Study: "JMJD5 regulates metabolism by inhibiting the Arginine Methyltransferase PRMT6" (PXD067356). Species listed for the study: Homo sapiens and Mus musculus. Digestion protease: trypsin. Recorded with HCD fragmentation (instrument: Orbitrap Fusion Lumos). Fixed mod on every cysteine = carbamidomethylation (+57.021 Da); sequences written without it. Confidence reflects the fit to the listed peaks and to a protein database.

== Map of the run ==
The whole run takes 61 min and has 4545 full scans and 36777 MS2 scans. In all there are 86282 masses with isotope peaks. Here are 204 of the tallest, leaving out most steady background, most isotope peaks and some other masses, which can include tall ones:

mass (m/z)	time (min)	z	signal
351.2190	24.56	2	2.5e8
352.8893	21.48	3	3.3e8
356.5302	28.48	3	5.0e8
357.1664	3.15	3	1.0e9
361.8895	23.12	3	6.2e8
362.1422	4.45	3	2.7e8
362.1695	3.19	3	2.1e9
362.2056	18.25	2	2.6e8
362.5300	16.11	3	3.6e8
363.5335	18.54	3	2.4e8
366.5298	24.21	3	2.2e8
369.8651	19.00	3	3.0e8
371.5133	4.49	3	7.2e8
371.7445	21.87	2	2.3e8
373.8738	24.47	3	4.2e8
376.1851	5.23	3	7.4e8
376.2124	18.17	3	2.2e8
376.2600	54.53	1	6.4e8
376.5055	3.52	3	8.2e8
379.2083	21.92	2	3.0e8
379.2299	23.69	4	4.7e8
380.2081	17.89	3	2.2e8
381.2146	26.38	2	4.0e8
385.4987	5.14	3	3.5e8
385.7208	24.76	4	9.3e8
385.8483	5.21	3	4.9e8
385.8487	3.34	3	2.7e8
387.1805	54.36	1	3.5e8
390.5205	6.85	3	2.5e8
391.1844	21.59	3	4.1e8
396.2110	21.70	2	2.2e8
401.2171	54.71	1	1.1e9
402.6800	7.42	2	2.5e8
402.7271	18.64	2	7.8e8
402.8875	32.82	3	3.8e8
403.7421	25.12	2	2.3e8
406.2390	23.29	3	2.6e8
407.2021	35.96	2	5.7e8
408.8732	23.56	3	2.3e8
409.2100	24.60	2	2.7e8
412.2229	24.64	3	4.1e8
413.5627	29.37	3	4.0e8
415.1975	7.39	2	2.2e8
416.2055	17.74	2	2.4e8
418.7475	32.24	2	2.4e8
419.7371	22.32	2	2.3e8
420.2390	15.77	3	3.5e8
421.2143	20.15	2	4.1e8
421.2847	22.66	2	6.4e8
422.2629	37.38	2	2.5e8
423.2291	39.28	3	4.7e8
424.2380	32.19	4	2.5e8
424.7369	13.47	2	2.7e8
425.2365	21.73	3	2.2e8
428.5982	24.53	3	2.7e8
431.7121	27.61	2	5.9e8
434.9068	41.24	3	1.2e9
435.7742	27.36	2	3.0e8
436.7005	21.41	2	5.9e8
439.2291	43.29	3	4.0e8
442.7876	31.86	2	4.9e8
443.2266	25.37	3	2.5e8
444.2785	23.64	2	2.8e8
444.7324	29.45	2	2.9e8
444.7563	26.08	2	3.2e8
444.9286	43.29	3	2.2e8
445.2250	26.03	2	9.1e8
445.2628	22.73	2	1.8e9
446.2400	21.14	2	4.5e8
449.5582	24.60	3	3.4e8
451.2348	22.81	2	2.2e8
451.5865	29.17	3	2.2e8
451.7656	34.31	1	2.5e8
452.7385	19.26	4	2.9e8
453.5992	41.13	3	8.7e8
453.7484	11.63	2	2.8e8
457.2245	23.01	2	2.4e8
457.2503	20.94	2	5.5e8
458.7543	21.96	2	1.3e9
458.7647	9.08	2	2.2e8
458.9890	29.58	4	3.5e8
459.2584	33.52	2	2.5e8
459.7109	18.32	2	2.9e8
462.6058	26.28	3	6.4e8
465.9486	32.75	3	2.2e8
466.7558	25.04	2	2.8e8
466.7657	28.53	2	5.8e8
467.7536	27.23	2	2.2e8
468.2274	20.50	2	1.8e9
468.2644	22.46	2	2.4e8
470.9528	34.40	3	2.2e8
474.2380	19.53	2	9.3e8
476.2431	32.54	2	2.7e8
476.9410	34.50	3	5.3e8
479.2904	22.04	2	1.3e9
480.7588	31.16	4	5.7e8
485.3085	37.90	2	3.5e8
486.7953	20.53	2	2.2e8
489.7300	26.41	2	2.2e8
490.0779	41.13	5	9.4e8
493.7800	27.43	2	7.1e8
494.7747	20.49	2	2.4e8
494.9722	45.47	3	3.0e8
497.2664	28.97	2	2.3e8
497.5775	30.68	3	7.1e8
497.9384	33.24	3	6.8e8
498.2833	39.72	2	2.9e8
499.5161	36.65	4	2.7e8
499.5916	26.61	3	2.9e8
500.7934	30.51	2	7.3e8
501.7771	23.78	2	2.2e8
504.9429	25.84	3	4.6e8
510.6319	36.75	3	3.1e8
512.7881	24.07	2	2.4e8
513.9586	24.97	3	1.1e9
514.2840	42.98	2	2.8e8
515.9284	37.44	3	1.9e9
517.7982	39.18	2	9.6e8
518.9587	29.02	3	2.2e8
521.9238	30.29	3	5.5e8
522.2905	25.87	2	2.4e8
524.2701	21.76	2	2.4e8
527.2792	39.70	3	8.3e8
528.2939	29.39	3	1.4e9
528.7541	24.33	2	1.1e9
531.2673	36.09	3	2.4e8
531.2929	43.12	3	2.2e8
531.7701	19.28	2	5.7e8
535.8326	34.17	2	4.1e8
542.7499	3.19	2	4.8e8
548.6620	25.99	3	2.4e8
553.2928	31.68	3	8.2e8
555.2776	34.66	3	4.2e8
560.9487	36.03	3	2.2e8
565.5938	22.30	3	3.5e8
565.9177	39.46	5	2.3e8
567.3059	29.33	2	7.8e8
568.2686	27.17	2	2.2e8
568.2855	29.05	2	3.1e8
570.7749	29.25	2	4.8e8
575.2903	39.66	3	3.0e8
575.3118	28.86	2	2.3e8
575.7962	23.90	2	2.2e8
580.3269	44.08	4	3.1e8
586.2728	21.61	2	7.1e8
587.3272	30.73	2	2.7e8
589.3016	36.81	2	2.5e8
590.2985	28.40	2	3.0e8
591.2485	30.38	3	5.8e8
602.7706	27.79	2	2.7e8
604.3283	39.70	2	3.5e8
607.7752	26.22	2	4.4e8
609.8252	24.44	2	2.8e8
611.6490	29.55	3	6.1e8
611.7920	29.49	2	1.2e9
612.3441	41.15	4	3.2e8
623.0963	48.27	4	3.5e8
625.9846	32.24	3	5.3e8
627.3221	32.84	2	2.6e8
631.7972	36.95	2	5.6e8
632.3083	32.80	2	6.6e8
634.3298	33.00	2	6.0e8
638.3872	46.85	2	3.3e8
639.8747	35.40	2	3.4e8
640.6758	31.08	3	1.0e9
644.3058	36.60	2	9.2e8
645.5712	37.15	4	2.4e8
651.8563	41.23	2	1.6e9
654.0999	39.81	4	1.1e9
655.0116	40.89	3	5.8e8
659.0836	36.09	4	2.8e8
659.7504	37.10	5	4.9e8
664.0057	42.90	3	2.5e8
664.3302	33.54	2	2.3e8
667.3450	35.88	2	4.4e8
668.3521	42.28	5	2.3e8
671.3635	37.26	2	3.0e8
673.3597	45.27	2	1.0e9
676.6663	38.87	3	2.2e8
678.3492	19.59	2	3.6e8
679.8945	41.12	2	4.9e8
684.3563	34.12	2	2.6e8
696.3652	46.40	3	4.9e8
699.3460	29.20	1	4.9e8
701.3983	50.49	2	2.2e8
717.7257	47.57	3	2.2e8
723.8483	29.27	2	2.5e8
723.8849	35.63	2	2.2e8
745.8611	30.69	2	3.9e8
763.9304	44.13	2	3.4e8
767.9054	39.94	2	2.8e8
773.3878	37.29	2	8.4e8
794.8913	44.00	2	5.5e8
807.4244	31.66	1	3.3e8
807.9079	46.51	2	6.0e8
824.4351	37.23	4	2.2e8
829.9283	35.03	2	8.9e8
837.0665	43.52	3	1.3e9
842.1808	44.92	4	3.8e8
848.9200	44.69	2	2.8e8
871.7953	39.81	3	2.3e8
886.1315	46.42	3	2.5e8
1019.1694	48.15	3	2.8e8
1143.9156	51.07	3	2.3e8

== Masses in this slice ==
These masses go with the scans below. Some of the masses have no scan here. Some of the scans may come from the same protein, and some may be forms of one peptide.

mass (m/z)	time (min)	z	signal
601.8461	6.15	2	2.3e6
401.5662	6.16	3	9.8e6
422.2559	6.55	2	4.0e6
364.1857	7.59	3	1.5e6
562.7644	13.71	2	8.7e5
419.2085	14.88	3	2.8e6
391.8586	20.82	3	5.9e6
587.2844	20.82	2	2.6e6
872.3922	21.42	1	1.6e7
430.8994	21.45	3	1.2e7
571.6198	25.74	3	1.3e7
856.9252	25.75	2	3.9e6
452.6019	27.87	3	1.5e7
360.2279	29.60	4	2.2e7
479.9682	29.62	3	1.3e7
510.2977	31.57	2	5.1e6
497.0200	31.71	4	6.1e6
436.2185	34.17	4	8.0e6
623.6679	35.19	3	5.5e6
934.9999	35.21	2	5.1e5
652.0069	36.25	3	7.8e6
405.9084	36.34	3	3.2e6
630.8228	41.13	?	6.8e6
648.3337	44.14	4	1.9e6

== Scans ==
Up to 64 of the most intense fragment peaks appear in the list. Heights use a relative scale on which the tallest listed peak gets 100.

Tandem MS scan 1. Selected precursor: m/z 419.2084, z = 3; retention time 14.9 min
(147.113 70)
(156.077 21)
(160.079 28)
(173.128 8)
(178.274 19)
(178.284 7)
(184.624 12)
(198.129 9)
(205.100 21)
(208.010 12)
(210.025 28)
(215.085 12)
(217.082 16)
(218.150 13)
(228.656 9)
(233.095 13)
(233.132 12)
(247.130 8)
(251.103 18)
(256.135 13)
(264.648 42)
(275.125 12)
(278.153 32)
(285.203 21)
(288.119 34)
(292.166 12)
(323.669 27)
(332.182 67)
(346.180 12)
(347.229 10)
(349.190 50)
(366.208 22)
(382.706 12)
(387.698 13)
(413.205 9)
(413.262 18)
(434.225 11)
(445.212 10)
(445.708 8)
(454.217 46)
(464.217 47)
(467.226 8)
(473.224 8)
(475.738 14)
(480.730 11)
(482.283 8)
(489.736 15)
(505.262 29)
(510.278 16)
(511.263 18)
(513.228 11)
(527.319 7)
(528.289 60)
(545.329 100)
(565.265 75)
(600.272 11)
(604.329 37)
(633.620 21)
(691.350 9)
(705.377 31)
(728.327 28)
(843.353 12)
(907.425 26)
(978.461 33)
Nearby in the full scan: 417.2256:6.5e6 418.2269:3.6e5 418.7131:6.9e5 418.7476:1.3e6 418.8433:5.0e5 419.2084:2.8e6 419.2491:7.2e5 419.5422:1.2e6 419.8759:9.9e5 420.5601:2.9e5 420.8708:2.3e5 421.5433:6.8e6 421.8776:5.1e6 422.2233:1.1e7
What each peak is: y1 +K 147.113; y2 +M 278.153; y3 +A 349.190; y4 +D 464.217; y5 +T 565.265; y6 +Y 728.327; y7 +D 843.353; b2 +RK 285.203; b3 +Q 413.262; b4 +D 528.289; b4(2+) 264.648; b5 +Y 691.350; b5(2+) 346.180; b7 +TD 907.425; b7(2+) 454.217; b8 +A 978.461; b8(2+) 489.736; b3-H2O(2+) 198.129; b4-H2O 510.278; b4-NH3 511.263; b4-NH3(2+) 256.135; b6-H2O(2+) 387.698; b7-H2O(2+) 445.212; b7-NH3(2+) 445.708; b8-H2O(2+) 480.730; p-H2O(3+) 413.205; internal TD 217.082; internal TDA 288.119
Peptide call: RKQDYTDAMK
Confidence: firm
Also possible: n/a
From: FERM domain-containing protein 4B (FRMD4B, Q9Y2L6)

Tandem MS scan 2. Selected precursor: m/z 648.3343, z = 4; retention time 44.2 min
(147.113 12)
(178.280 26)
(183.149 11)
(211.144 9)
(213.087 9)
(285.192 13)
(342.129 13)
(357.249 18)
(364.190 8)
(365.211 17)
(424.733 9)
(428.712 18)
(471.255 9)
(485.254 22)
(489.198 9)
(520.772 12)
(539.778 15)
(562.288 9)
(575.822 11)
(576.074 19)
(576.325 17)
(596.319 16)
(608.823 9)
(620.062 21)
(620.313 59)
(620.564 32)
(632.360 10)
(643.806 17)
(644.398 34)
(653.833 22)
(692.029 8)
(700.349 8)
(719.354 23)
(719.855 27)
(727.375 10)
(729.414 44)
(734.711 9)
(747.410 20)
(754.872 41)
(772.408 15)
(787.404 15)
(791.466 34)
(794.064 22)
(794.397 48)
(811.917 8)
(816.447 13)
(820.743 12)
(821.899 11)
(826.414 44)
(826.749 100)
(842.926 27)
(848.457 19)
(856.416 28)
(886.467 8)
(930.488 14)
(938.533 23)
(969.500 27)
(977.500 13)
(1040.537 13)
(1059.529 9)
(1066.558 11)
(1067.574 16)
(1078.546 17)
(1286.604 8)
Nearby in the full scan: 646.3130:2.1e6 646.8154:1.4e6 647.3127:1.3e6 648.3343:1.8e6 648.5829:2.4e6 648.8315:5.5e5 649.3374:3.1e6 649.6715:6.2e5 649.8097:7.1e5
What each peak is: y1 +K 147.113; y7 747.410; y8 +T 848.457; y8(2+) 424.733; y9 +E 977.500; y10 +T 1078.546; y10(2+) 539.778; y11(2+) +L 596.319; y12(2+) +D 653.833; y13(2+) +M 719.354; y14(2+) +A 754.872; y22(3+) 794.064; y23(3+) +P 826.414; y23(4+) 620.062; b2 +IP 211.144; b9 969.500; b9(2+) 485.254; b13(2+) 700.349; a2 183.149; y23(4+) iso1 620.313; y23(4+) iso2 620.564; y13(2+) iso1 719.855; y22(3+) iso1 794.397; y23(3+) iso1 826.749
Peptide call: IPSARSLDEIAMDLTETGTQRASK
Confidence: firm
Also possible: n/a
From: FERM domain-containing protein 4B (FRMD4B, Q9Y2L6)

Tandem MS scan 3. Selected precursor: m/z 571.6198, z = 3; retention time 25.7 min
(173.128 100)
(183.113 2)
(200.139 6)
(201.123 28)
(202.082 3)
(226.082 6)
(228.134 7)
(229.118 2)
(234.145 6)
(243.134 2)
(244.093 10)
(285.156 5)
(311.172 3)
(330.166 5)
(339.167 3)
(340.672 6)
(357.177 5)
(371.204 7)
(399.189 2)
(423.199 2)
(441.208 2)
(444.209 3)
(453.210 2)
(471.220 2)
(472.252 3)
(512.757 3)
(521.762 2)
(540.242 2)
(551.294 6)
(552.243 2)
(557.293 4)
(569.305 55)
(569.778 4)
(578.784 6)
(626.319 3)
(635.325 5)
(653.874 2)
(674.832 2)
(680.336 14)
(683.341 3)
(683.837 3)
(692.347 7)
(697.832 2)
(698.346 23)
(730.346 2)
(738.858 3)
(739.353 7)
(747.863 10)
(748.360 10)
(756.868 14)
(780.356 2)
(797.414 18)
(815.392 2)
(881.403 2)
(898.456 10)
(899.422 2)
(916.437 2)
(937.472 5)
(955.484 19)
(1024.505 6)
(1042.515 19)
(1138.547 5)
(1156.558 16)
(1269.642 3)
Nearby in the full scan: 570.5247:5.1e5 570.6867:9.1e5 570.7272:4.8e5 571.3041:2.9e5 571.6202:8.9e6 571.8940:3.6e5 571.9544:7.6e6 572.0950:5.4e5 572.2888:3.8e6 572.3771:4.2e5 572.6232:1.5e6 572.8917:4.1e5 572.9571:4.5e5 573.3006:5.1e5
What each peak is: y2 +SK 234.145; y3 +H 371.204; y4 +T 472.252; y5 +P 569.305; y5(2+) 285.156; y6 +E 698.346; y7 +V 797.414; y8 +T 898.456; y9 +G 955.484; y10 +S 1042.515; y10(2+) 521.762; y11 +N 1156.558; y11(2+) 578.784; y12 +L 1269.642; y12(2+) 635.325; y13(2+) +N 692.347; y14(2+) +E 756.868; b2 +SL 201.123; b3 +E 330.166; b4 +N 444.209; b5 +L 557.293; b8 +NSG 815.392; b9 +T 916.437; y5-H2O 551.294; y6-H2O 680.336; y6-H2O(2+) 340.672; y9-H2O 937.472; y10-H2O 1024.505; y10-H2O(2+) 512.757; y11-H2O 1138.547; y11-H2O(2+) 569.778; y12-H2O(2+) 626.319; y13-H2O(2+) 683.341; y13-NH3(2+) 683.837; y14-H2O(2+) 747.863; y14-NH3(2+) 748.360; b2-H2O 183.113; a2 173.128; internal NL-CO 200.139; internal NS 202.082; internal EN-H2O 226.082; internal NL 228.134; internal VE 229.118; internal LE 243.134; internal EN 244.093; internal LEN-H2O 339.167; internal LEN 357.177; internal PTHS 423.199; internal ENLN 471.220
Peptide call: SLENLNSGTVEPTHSK
Confidence: firm
Also possible: n/a
From: Bifunctional 3'-5' exonuclease/ATP-dependent helicase WRN (WRN, Q14191)

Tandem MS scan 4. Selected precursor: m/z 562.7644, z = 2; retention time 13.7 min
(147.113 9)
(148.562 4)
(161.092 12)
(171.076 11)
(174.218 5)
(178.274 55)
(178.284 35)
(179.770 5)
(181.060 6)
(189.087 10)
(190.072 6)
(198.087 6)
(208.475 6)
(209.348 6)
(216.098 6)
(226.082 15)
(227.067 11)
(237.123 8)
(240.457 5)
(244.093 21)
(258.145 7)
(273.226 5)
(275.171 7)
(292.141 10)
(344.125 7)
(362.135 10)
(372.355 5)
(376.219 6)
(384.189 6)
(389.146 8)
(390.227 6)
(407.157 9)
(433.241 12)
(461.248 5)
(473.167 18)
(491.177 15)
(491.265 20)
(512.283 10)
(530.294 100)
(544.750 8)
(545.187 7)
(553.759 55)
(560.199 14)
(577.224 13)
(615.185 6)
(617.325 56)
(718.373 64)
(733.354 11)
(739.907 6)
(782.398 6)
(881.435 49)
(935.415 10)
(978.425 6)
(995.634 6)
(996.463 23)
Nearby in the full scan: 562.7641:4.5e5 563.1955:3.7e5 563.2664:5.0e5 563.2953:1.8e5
What each peak is: y1 +K 147.113; y2 +Q 275.171; y3 +T 376.219; y4 +G 433.241; y5 +P 530.294; y6 +S 617.325; y7 +T 718.373; y8 +Y 881.435; y9 +D 996.463; b2 +QD 244.093; b3 +Y 407.157; b9 978.425; y2-NH3 258.145; y5-H2O 512.283; b2-H2O 226.082; b2-NH3 227.067; b3-H2O 389.146; b4-NH3 491.177; b5-H2O 577.224; a2 216.098; p-H2O(2+) 553.759; internal TS-CO 161.092; internal TS-H2O 171.076; internal TS 189.087; internal PGTQ 384.189
Peptide call: QDYTSPGTQK
Confidence: firm
Also possible: n/a
From: Transcription initiation factor TFIID subunit 2 (TAF2, Q6P1X5)

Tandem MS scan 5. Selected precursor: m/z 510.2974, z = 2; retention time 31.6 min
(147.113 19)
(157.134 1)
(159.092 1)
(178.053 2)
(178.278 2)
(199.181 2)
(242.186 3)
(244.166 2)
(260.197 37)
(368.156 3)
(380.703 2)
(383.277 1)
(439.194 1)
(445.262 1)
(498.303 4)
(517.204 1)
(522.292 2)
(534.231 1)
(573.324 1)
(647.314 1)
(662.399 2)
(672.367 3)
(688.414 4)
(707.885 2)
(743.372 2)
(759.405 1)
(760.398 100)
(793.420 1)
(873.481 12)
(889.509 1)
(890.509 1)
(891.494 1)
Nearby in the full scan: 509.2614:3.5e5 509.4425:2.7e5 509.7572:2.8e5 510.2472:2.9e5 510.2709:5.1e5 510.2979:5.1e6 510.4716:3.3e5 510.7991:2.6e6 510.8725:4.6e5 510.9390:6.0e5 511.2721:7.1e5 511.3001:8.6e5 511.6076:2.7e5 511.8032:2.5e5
What each peak is: y1 +K 147.113; y2 +I 260.197; y4 +FD 522.292; y6 +RD 793.420; b3 +LLR 383.277; b4 +D 498.303; b6 +FD 760.398; b6(2+) 380.703; b7 +I 873.481; y2-H2O 242.186; b6-NH3 743.372; a2 199.181; internal RDFD 534.231
Peptide call: LLRDFDIK
Confidence: firm
Also possible: n/a
From: Bifunctional 3'-5' exonuclease/ATP-dependent helicase WRN (WRN, Q14191)

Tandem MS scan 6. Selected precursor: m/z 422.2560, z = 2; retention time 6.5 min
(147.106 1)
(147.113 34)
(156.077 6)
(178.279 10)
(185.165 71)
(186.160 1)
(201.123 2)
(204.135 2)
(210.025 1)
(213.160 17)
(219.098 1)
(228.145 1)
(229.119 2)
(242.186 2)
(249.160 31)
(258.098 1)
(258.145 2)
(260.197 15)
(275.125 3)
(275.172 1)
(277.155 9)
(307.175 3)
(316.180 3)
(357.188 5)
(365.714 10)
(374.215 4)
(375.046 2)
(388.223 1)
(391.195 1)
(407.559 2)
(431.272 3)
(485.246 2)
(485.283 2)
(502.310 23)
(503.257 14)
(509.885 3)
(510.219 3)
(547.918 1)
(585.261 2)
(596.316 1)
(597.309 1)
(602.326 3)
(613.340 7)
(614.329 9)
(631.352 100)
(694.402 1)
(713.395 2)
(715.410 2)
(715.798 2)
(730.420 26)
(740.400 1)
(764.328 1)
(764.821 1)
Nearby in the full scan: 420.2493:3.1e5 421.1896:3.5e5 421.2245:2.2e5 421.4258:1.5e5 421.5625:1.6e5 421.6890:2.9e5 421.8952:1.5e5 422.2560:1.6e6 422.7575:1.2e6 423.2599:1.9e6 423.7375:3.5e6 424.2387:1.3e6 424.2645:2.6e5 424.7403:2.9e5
What each peak is: y1 +K 147.113; y2 +Q 275.172; y3 +R 431.272; y4 +A 502.310; y5 +E 631.352; y5(2+) 316.180; y6 +V 730.420; y6(2+) 365.714; b2 +LV 213.160; y2-NH3 258.145; y4-NH3 485.283; y5-H2O 613.340; y5-NH3 614.329; y5-H2O(2+) 307.175; y6-NH3 713.395; a2 185.165; internal VE-CO 201.123; internal AR 228.145; internal VE 229.119; internal EAR 357.188; internal EARQ 485.246
Peptide call: LVEARQK
Confidence: firm
Also possible: n/a
From: Bifunctional 3'-5' exonuclease/ATP-dependent helicase WRN (WRN, Q14191)

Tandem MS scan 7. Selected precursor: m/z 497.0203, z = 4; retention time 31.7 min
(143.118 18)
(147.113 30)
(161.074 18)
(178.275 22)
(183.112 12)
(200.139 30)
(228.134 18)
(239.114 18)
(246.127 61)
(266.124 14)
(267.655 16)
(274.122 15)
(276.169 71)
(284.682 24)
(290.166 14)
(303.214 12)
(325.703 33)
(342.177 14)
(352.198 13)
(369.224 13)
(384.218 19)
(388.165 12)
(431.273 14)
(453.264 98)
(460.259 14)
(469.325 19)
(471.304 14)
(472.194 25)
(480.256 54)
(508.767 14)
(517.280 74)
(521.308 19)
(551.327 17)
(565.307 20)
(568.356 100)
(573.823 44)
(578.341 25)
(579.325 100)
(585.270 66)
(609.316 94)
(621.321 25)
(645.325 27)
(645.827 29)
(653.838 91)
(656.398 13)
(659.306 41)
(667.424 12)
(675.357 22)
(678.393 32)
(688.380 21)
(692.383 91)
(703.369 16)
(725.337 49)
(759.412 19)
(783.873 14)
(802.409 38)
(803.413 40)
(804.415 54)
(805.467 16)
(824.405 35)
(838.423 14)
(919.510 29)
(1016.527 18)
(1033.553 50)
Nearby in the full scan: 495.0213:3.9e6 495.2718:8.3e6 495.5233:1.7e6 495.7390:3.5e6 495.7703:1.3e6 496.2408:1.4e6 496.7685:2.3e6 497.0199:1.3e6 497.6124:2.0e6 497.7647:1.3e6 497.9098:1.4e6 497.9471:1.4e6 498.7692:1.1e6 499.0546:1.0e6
What each peak is: y1 +K 147.113; y2 +R 303.214; y3 +Q 431.273; y4 +F 578.341; y5 +N 692.383; y6 +I 805.467; y7 +N 919.510; y7(2+) 460.259; y8 +N 1033.553; y8(2+) 517.280; y9(2+) +I 573.823; y10(2+) +C 653.838; y11(2+) +V 703.369; b3 +LTH 352.198; b4 +Q 480.256; b5 +V 579.325; b5(2+) 290.166; b6 +V 678.393; b7 +C 838.423; y5-NH3 675.357; y8-NH3 1016.527; y8-NH3(2+) 508.767; y9-NH3(2+) 565.307; y10-NH3(2+) 645.325; a5 551.327; internal INN 342.177; internal CIN 388.165; y10-NH3(2+) iso1 645.827
Peptide call: LTHQVVCINNINFQRK with an M+1 precursor
Confidence: firm
Also possible: n/a
From: Transcription initiation factor TFIID subunit 2 (TAF2, Q6P1X5)

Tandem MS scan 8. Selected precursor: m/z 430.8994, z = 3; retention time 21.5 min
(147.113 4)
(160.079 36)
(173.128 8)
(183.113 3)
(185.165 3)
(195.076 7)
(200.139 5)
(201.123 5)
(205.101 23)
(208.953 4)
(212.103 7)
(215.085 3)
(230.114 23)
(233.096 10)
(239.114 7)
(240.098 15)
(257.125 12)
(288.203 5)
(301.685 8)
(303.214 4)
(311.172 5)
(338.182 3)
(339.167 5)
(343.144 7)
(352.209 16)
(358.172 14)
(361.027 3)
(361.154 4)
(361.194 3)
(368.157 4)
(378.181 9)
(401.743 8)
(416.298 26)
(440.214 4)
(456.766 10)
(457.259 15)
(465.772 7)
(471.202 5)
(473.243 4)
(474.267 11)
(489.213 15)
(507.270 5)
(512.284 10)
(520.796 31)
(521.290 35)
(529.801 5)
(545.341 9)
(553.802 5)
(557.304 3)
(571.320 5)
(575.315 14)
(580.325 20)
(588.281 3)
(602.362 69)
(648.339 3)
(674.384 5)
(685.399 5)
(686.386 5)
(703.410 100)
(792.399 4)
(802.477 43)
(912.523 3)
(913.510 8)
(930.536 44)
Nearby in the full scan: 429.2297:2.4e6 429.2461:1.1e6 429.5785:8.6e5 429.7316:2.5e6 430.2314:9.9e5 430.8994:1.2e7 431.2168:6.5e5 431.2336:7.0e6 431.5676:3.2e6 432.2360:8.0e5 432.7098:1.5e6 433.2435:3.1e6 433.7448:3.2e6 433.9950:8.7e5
What each peak is: y1 +K 147.113; y2 +R 303.214; y3 +L 416.298; y4 +E 545.341; y5 +G 602.362; y5(2+) 301.685; y6 +T 703.410; y6(2+) 352.209; y7 +V 802.477; y7(2+) 401.743; y8 +Q 930.536; y8(2+) 465.772; y9(2+) +Q 529.801; y10(2+) +T 580.325; b2 +MT 233.096; b3 +Q 361.154; b4 +Q 489.213; b5 +V 588.281; y3-NH3(2+) 200.139; y6-H2O 685.399; y6-NH3 686.386; y8-H2O 912.523; y8-NH3 913.510; y8-H2O(2+) 456.766; y8-NH3(2+) 457.259; y9-H2O(2+) 520.796; y9-NH3(2+) 521.290; y10-H2O(2+) 571.320; b2-H2O 215.085; b3-H2O 343.144; b4-H2O 471.202; a2 205.101; internal VT-CO 173.128; internal VT-H2O 183.113; internal VT 201.123; internal TQ-H2O 212.103; internal TQ 230.114; internal QQ 257.125; internal TQQ 358.172
Peptide call: MTQQVTGELRK
Confidence: firm
Also possible: n/a
From: Bifunctional 3'-5' exonuclease/ATP-dependent helicase WRN (WRN, Q14191)

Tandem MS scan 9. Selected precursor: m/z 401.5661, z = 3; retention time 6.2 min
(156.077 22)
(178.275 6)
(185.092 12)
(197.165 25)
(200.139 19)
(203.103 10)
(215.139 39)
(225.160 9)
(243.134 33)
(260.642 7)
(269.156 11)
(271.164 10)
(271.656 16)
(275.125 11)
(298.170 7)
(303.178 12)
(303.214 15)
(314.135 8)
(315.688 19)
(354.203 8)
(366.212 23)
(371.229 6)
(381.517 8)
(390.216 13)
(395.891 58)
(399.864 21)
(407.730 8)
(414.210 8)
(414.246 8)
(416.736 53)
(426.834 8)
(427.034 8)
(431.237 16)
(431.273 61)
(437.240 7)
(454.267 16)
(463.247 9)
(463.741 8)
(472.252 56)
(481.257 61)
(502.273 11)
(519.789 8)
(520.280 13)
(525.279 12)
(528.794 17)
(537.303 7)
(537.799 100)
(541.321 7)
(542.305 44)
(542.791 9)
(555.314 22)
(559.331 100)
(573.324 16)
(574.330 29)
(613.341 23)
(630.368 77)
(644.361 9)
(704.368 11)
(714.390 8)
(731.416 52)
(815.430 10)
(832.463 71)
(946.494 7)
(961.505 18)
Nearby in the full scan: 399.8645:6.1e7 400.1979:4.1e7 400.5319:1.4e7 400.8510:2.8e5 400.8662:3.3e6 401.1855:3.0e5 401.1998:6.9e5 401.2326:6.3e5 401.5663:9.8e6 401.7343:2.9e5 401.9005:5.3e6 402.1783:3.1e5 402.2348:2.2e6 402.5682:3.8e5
What each peak is: y2 +RK 303.214; y3 +Q 431.273; y4 +Q 559.331; y5 +A 630.368; y5(2+) 315.688; y6 +T 731.416; y6(2+) 366.212; y7 +T 832.463; y7(2+) 416.736; y8 +E 961.505; y8(2+) 481.257; y9(2+) +L 537.799; b3 +KLE 371.229; b5 +TT 573.324; b6 +A 644.361; b9(2+) +QQR 528.794; y3-NH3 414.246; y4-H2O 541.321; y4-NH3 542.305; y4-NH3(2+) 271.656; y5-NH3 613.341; y6-NH3 714.390; y7-NH3 815.430; y7-H2O(2+) 407.730; y8-H2O(2+) 472.252; b2-NH3 225.160; b3-NH3 354.203; b4-H2O 454.267; b5-H2O 555.314; b9-H2O(2+) 519.789; b9-NH3(2+) 520.280; p-NH3(3+) 395.891; internal TT-H2O 185.092; internal TT 203.103; internal LE-CO 215.139; internal LE 243.134
Peptide call: KLETTAQQRK
Confidence: firm
Also possible: n/a
From: Bifunctional 3'-5' exonuclease/ATP-dependent helicase WRN (WRN, Q14191)

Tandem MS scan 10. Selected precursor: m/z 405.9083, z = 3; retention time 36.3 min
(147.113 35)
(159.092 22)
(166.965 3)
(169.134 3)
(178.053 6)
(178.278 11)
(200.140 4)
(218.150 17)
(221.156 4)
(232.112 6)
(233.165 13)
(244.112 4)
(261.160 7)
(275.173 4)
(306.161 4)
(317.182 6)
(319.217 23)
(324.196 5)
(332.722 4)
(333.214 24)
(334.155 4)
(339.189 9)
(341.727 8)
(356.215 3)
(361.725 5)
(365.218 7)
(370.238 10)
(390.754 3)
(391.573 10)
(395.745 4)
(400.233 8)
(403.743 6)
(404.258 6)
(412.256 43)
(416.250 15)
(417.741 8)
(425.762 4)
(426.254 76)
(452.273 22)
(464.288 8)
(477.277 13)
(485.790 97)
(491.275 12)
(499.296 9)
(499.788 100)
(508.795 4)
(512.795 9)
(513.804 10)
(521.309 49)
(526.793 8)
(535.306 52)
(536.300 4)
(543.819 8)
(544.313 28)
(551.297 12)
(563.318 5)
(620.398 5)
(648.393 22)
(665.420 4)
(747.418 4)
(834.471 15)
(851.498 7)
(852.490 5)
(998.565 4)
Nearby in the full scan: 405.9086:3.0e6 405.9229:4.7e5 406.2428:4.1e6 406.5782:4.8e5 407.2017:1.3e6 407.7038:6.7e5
What each peak is: y1 +K 147.113; y2 +A 218.150; y3 +F 365.218; y4 +W 551.297; y6 +PV 747.418; b2 +(carb)-RR 356.215; b5 +LPV 665.420; b5(2+) 333.214; b6 +W 851.498; b6(2+) 426.254; b7 +F 998.565; b7(2+) 499.788; b8(2+) +A 535.306; y2-H2O 200.140; b2-NH3 339.189; b3-NH3 452.273; b5-NH3 648.393; b6-NH3 834.471; b6-NH3(2+) 417.741; b7-NH3(2+) 491.275; b8-NH3(2+) 526.793; p-NH3(3+) 400.233; internal WF-CO 306.161; internal WF 334.155; immonium W 159.092
Peptide call: (carb)-RRLPVWFAK
Confidence: fair
Also possible: n/a
From: Bifunctional 3'-5' exonuclease/ATP-dependent helicase WRN (WRN, Q14191), if the peptide is right

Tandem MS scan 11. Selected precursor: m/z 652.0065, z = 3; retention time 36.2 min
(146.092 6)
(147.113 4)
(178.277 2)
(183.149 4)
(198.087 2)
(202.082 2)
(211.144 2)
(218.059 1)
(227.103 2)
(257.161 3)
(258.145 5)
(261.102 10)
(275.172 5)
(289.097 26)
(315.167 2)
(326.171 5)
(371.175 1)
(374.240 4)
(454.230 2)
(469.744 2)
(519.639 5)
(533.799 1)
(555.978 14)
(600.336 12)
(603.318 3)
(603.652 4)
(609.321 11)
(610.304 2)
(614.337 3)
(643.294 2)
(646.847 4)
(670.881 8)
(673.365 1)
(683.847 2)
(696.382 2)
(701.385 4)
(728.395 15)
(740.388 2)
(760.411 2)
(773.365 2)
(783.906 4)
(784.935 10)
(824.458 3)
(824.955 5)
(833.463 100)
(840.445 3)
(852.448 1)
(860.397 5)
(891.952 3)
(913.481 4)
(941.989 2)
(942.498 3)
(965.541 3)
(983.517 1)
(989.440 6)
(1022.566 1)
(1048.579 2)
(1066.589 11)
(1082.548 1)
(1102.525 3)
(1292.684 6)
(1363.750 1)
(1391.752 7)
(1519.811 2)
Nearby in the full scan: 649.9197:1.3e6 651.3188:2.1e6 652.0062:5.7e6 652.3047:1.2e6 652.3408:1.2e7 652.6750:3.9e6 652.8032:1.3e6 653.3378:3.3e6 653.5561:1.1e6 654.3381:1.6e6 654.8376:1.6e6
What each peak is: y1 +K 147.113; y2 +Q 275.172; y3 +V 374.240; y5 +PE 600.336; y6 +T 701.385; y11(2+) 614.337; y12(2+) +L 670.881; y13(2+) +D 728.395; y14(2+) +L 784.935; y15(2+) +P 833.463; y15(3+) 555.978; y16(2+) +C 913.481; y16(3+) 609.321; y17(2+) +G 941.989; b3 +AGC 289.097; y2-H2O 257.161; y2-NH3 258.145; y15-H2O(2+) 824.458; y15-NH3(2+) 824.955; a3 261.102; internal PL-CO 183.149; internal PL 211.144; internal GC 218.059; internal PE 227.103; internal PLD 326.171; internal CPL 371.175; internal PEVQ 454.230; y17(2+) iso1 942.498
Peptide call: AGCPLDLERAGLTPEVQK
Confidence: firm
Also possible: n/a
From: Bifunctional 3'-5' exonuclease/ATP-dependent helicase WRN (WRN, Q14191)
Further peaks fit a co-eluting peptide: NSLESYAFNMK, charge 2, m/z 652.30; its peaks: b2 202.082; b3 315.167; y5 610.304; y6 773.365; y7 860.397; y8 989.440; y9 1102.525

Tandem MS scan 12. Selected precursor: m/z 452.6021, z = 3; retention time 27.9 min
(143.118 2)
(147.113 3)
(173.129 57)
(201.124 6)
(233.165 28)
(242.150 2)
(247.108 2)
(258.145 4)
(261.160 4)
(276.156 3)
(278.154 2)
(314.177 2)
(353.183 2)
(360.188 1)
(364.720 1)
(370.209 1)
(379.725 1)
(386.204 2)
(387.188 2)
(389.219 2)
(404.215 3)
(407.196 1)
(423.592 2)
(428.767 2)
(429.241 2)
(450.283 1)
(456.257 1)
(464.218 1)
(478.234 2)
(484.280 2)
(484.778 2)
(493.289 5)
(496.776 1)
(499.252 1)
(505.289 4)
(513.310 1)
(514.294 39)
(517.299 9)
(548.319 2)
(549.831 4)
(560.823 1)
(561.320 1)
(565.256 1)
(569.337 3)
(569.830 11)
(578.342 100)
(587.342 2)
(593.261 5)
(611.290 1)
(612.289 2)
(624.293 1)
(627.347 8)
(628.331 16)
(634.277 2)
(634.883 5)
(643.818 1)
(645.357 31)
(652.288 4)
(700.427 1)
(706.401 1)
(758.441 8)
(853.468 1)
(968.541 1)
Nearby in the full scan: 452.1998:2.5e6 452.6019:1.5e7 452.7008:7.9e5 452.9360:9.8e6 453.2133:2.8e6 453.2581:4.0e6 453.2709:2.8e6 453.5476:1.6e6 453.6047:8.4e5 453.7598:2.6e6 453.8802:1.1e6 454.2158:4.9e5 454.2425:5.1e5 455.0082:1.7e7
What each peak is: y1 +K 147.113; y3 +FR 450.283; y4 +H 587.342; y5 +I 700.427; y6(2+) +R 428.767; y7(2+) +E 493.289; y8(2+) +I 549.831; y9(2+) +G 578.342; y10(2+) +L 634.883; y10(3+) 423.592; b2 +SL 201.124; b3 +G 258.145; y7-NH3 968.541; y7-H2O(2+) 484.280; y7-NH3(2+) 484.778; y9-H2O(2+) 569.337; y9-NH3(2+) 569.830; a2 173.129; internal GIER 456.257
Peptide call: SLGIERIHFRK
Confidence: firm
Also possible: n/a
From: FERM domain-containing protein 4B (FRMD4B, Q9Y2L6)

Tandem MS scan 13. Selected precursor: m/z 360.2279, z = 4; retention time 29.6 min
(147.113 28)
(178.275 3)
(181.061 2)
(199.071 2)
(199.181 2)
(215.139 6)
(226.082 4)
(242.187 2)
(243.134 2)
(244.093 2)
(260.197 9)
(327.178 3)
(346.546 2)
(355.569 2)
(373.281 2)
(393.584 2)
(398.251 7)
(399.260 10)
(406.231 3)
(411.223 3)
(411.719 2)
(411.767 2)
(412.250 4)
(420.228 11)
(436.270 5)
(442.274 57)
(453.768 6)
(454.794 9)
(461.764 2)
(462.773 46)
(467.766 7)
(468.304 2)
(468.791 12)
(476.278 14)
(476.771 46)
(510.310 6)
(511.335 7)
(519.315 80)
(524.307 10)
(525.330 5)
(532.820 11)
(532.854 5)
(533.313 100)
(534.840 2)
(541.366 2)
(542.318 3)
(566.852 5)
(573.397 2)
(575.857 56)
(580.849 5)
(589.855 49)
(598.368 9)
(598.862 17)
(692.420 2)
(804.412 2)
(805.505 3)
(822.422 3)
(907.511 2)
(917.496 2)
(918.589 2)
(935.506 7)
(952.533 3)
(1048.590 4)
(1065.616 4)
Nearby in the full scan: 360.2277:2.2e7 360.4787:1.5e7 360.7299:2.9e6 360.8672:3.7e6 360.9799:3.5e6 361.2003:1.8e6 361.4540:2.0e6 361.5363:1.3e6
What each peak is: y1 +K 147.113; y2 +L 260.197; y3 +L 373.281; y5 +SI 573.397; y9(2+) 541.366; y10(3+) +N 399.260; y11(3+) +E 442.274; b2 +LE 243.134; b8 952.533; b8(2+) 476.771; b9 +I 1065.616; b9(2+) 533.313; b10(2+) +L 589.855; y2-H2O 242.187; y9-NH3(2+) 532.854; b8-NH3 935.506; b8-H2O(2+) 467.766; b9-NH3 1048.590; b9-H2O(2+) 524.307; b10-H2O(2+) 580.849; a2 215.139; internal EN-H2O 226.082; internal EN 244.093
Peptide call: LENPRRVSILLK
Confidence: firm
Also possible: n/a
From: Bifunctional 3'-5' exonuclease/ATP-dependent helicase WRN (WRN, Q14191)

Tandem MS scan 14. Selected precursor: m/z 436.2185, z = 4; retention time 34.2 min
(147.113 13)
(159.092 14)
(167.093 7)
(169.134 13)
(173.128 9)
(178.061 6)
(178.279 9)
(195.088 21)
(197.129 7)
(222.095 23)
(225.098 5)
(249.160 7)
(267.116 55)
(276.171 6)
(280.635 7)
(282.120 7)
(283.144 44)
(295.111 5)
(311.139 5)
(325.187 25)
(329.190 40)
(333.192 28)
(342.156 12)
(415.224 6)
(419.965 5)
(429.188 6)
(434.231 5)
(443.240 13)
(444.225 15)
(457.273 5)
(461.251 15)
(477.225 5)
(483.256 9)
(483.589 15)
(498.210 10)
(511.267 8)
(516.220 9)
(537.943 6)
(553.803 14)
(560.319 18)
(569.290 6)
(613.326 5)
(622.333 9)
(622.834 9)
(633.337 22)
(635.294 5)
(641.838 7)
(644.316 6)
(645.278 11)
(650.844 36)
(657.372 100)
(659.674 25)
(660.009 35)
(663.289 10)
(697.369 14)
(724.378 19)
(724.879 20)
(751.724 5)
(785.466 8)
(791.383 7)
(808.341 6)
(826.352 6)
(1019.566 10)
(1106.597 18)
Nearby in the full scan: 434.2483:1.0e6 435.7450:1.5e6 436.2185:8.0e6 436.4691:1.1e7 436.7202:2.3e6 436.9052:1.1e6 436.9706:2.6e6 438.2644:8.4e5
What each peak is: y1 +K 147.113; y2 +W 333.192; y3 +Q 461.251; y4 +V 560.319; y5 +P 657.372; y5(2+) 329.190; y6 +K 785.466; y8 +SF 1019.566; y9 +S 1106.597; y9(2+) 553.803; y10(2+) +H 622.333; y10(3+) 415.224; y11(2+) +G 650.844; y11(3+) 434.231; y12(2+) +F 724.378; y12(3+) 483.256; b2 +MY 295.111; y3-H2O 443.240; y3-NH3 444.225; y10-H2O(2+) 613.326; y11-H2O(2+) 641.838; a2 267.116; internal GH-CO 167.093; internal PV-CO 169.134; internal GH 195.088; internal PV 197.129; internal HS 225.098; internal FK 276.171; internal GHS 282.120; internal YF-CO 283.144; internal YF 311.139; internal PVQ 325.187; internal FGH 342.156; internal FGHS 429.188; internal PVQW 511.267; immonium W 159.092; y12(3+) iso1 483.589; y10(2+) iso1 622.834; y12(2+) iso1 724.879
Peptide call: MYFGHSSFKPVQWK
Confidence: firm
Also possible: n/a
From: Bifunctional 3'-5' exonuclease/ATP-dependent helicase WRN (WRN, Q14191)

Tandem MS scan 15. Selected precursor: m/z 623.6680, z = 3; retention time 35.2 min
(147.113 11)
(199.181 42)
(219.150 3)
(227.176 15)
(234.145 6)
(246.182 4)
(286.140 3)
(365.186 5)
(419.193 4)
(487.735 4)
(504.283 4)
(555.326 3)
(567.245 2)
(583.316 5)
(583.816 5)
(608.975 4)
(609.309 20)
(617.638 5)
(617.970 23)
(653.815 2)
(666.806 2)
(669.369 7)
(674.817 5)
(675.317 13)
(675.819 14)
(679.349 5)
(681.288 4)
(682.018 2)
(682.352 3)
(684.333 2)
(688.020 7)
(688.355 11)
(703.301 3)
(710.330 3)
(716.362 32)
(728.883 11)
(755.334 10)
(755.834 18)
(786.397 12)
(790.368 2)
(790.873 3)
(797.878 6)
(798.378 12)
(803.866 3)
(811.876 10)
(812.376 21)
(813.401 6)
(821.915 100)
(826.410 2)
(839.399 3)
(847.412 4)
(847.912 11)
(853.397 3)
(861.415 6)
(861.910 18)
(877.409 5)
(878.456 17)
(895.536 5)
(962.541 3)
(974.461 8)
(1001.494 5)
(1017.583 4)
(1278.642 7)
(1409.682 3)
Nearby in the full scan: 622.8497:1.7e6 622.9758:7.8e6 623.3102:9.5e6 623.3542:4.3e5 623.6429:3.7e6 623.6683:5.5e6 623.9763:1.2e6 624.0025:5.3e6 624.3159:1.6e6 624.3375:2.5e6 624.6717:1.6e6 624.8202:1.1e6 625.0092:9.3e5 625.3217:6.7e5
What each peak is: y1 +K 147.113; y2 +S 234.145; y3 +M 365.186; y5 +SD 567.245; y6 +N 681.288; y8 +PV 877.409; y9 +P 974.461; y9(2+) 487.735; y12(2+) +IRN 679.349; y13(2+) +V 728.883; y14(2+) +D 786.397; y15(2+) +A 821.915; y16(2+) +I 878.456; b2 +II 227.176; b8 895.536; y15-NH3(2+) 813.401; a2 199.181; internal ADV 286.140
Peptide call: IIADVIRNPPVNSDMSK
Confidence: firm
Also possible: n/a
From: Bifunctional 3'-5' exonuclease/ATP-dependent helicase WRN (WRN, Q14191)

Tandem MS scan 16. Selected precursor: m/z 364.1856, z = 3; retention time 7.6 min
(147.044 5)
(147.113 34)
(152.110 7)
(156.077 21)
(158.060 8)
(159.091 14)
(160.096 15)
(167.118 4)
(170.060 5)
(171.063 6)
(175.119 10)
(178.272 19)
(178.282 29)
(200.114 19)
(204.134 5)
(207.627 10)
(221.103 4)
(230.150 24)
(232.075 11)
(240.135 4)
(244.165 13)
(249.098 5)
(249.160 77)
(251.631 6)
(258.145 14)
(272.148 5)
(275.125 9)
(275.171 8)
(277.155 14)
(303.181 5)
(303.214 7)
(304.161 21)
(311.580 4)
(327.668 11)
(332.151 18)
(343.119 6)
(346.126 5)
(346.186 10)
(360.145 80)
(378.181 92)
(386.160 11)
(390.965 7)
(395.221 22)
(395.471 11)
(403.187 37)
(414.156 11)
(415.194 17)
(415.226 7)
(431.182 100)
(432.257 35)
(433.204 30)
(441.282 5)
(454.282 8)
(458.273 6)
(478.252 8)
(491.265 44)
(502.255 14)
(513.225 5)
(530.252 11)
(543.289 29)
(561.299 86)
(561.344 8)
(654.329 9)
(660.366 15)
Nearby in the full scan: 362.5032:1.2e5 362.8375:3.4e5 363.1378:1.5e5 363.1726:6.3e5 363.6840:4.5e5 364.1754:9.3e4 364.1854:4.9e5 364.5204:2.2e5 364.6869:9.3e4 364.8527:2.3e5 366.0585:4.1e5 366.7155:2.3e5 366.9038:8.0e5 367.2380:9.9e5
What each peak is: y1 +K 147.113; y2 +R 303.214; y2(2+) 152.110; y3 +E 432.257; y4 +E 561.299; y5 +V 660.366; b1 +(carb)-R 200.114; b2 +C 360.145; b3 +A 431.182; b4 +V 530.252; y3-NH3 415.226; y3-H2O(2+) 207.627; y4-H2O 543.289; y4-H2O(2+) 272.148; b2-NH3 343.119; b3-NH3 414.156; b4-NH3 513.225; b6-NH3(2+) 386.160; a2 332.151; a3 403.187; a4 502.255; internal CA 232.075; internal EER 415.194
Peptide call: (carb)-RCAVEERK
Confidence: good
Also possible: n/a
From: Bifunctional 3'-5' exonuclease/ATP-dependent helicase WRN (WRN, Q14191)

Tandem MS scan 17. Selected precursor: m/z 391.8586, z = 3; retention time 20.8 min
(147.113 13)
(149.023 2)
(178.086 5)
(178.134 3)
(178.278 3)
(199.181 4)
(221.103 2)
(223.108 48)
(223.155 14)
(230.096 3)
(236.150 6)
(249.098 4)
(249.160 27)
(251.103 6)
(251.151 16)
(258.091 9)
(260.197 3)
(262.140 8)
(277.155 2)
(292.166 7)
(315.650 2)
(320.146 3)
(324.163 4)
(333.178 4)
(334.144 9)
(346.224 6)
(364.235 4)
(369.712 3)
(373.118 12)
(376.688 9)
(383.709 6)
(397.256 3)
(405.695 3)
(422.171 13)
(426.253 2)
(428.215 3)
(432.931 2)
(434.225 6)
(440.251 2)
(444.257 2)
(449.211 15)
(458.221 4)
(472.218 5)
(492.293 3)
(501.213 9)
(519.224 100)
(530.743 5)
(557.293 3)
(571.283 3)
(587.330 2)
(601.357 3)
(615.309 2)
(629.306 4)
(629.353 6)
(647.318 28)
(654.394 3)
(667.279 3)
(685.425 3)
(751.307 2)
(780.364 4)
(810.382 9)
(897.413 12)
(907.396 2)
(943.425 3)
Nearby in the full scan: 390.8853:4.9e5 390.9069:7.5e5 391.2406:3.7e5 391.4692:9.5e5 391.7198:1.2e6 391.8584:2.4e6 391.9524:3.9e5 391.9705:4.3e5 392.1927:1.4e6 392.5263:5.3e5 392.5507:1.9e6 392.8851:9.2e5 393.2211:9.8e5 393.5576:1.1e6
What each peak is: y1 +K 147.113; y2 +D 262.140; y3 +C 422.171; y4 +P 519.224; y5 +K 647.318; y5(2+) 324.163; y6 +Y 810.382; y6(2+) 405.695; y7 +S 897.413; y7(2+) 449.211; y8(2+) +Y 530.743; b2 +LY 277.155; y4-H2O 501.213; y5-H2O 629.306; y5-NH3(2+) 315.650; a2 249.160; internal YS-CO 223.108; internal PC-CO 230.096; internal YS 251.103; internal PC 258.091; internal YK 292.166; internal PCD 373.118
Peptide call: LYSYKPCDK
Confidence: firm
Also possible: n/a
From: Bifunctional 3'-5' exonuclease/ATP-dependent helicase WRN (WRN, Q14191)
Further peaks fit a co-eluting peptide: HEDREIYPQHLK, charge 4, m/z 391.95; its peaks: y2 260.197; y3 397.256; b5 667.279; b6 780.364; b7 943.425

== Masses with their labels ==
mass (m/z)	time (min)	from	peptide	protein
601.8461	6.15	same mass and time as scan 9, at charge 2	KLETTAQQRK	WRN
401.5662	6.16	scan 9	KLETTAQQRK	WRN
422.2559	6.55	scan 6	LVEARQK	WRN
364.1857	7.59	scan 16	(carb)-RCAVEERK	WRN
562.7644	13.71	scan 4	QDYTSPGTQK	TAF2
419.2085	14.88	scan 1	RKQDYTDAMK	FRMD4B
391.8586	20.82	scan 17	LYSYKPCDK	WRN
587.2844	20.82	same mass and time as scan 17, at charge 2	LYSYKPCDK	WRN
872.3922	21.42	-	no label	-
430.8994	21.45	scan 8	MTQQVTGELRK	WRN
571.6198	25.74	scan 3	SLENLNSGTVEPTHSK	WRN
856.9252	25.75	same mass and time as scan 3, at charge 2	SLENLNSGTVEPTHSK	WRN
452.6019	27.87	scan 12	SLGIERIHFRK	FRMD4B
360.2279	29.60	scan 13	LENPRRVSILLK	WRN
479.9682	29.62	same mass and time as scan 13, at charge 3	LENPRRVSILLK	WRN
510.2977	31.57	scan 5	LLRDFDIK	WRN
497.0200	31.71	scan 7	LTHQVVCINNINFQRK with an M+1 precursor	TAF2
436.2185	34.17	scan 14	MYFGHSSFKPVQWK	WRN
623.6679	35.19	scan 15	IIADVIRNPPVNSDMSK	WRN
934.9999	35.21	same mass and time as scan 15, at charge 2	IIADVIRNPPVNSDMSK	WRN
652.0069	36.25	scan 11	AGCPLDLERAGLTPEVQK	WRN
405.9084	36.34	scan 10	(carb)-RRLPVWFAK (uncertain)	WRN, if the peptide is right
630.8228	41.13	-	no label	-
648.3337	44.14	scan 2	IPSARSLDEIAMDLTETGTQRASK	FRMD4B

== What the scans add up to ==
- Scans 1, 2 and 12: 3 peptides of FERM domain-containing protein 4B (FRMD4B, Q9Y2L6). These scans cover residues 367-390, 534-543 and 616-626 of its 1034 residues.
- Scans 3, 5, 6, 8, 9, 11, 13, 14, 15, 16 and 17: 11 peptides of Bifunctional 3'-5' exonuclease/ATP-dependent helicase WRN (WRN, Q14191). These scans cover residues 5-14, 25-32, 147-154, 275-286, 478-493, 542-555, 776-786, 1109-1117, 1160-1166 and 1297-1331 of its 1432 residues. Scan 10 may belong here too.
- Scans 4 and 7: 2 peptides of Transcription initiation factor TFIID subunit 2 (TAF2, Q6P1X5). These scans cover residues 28-43 and 550-559 of its 1199 residues.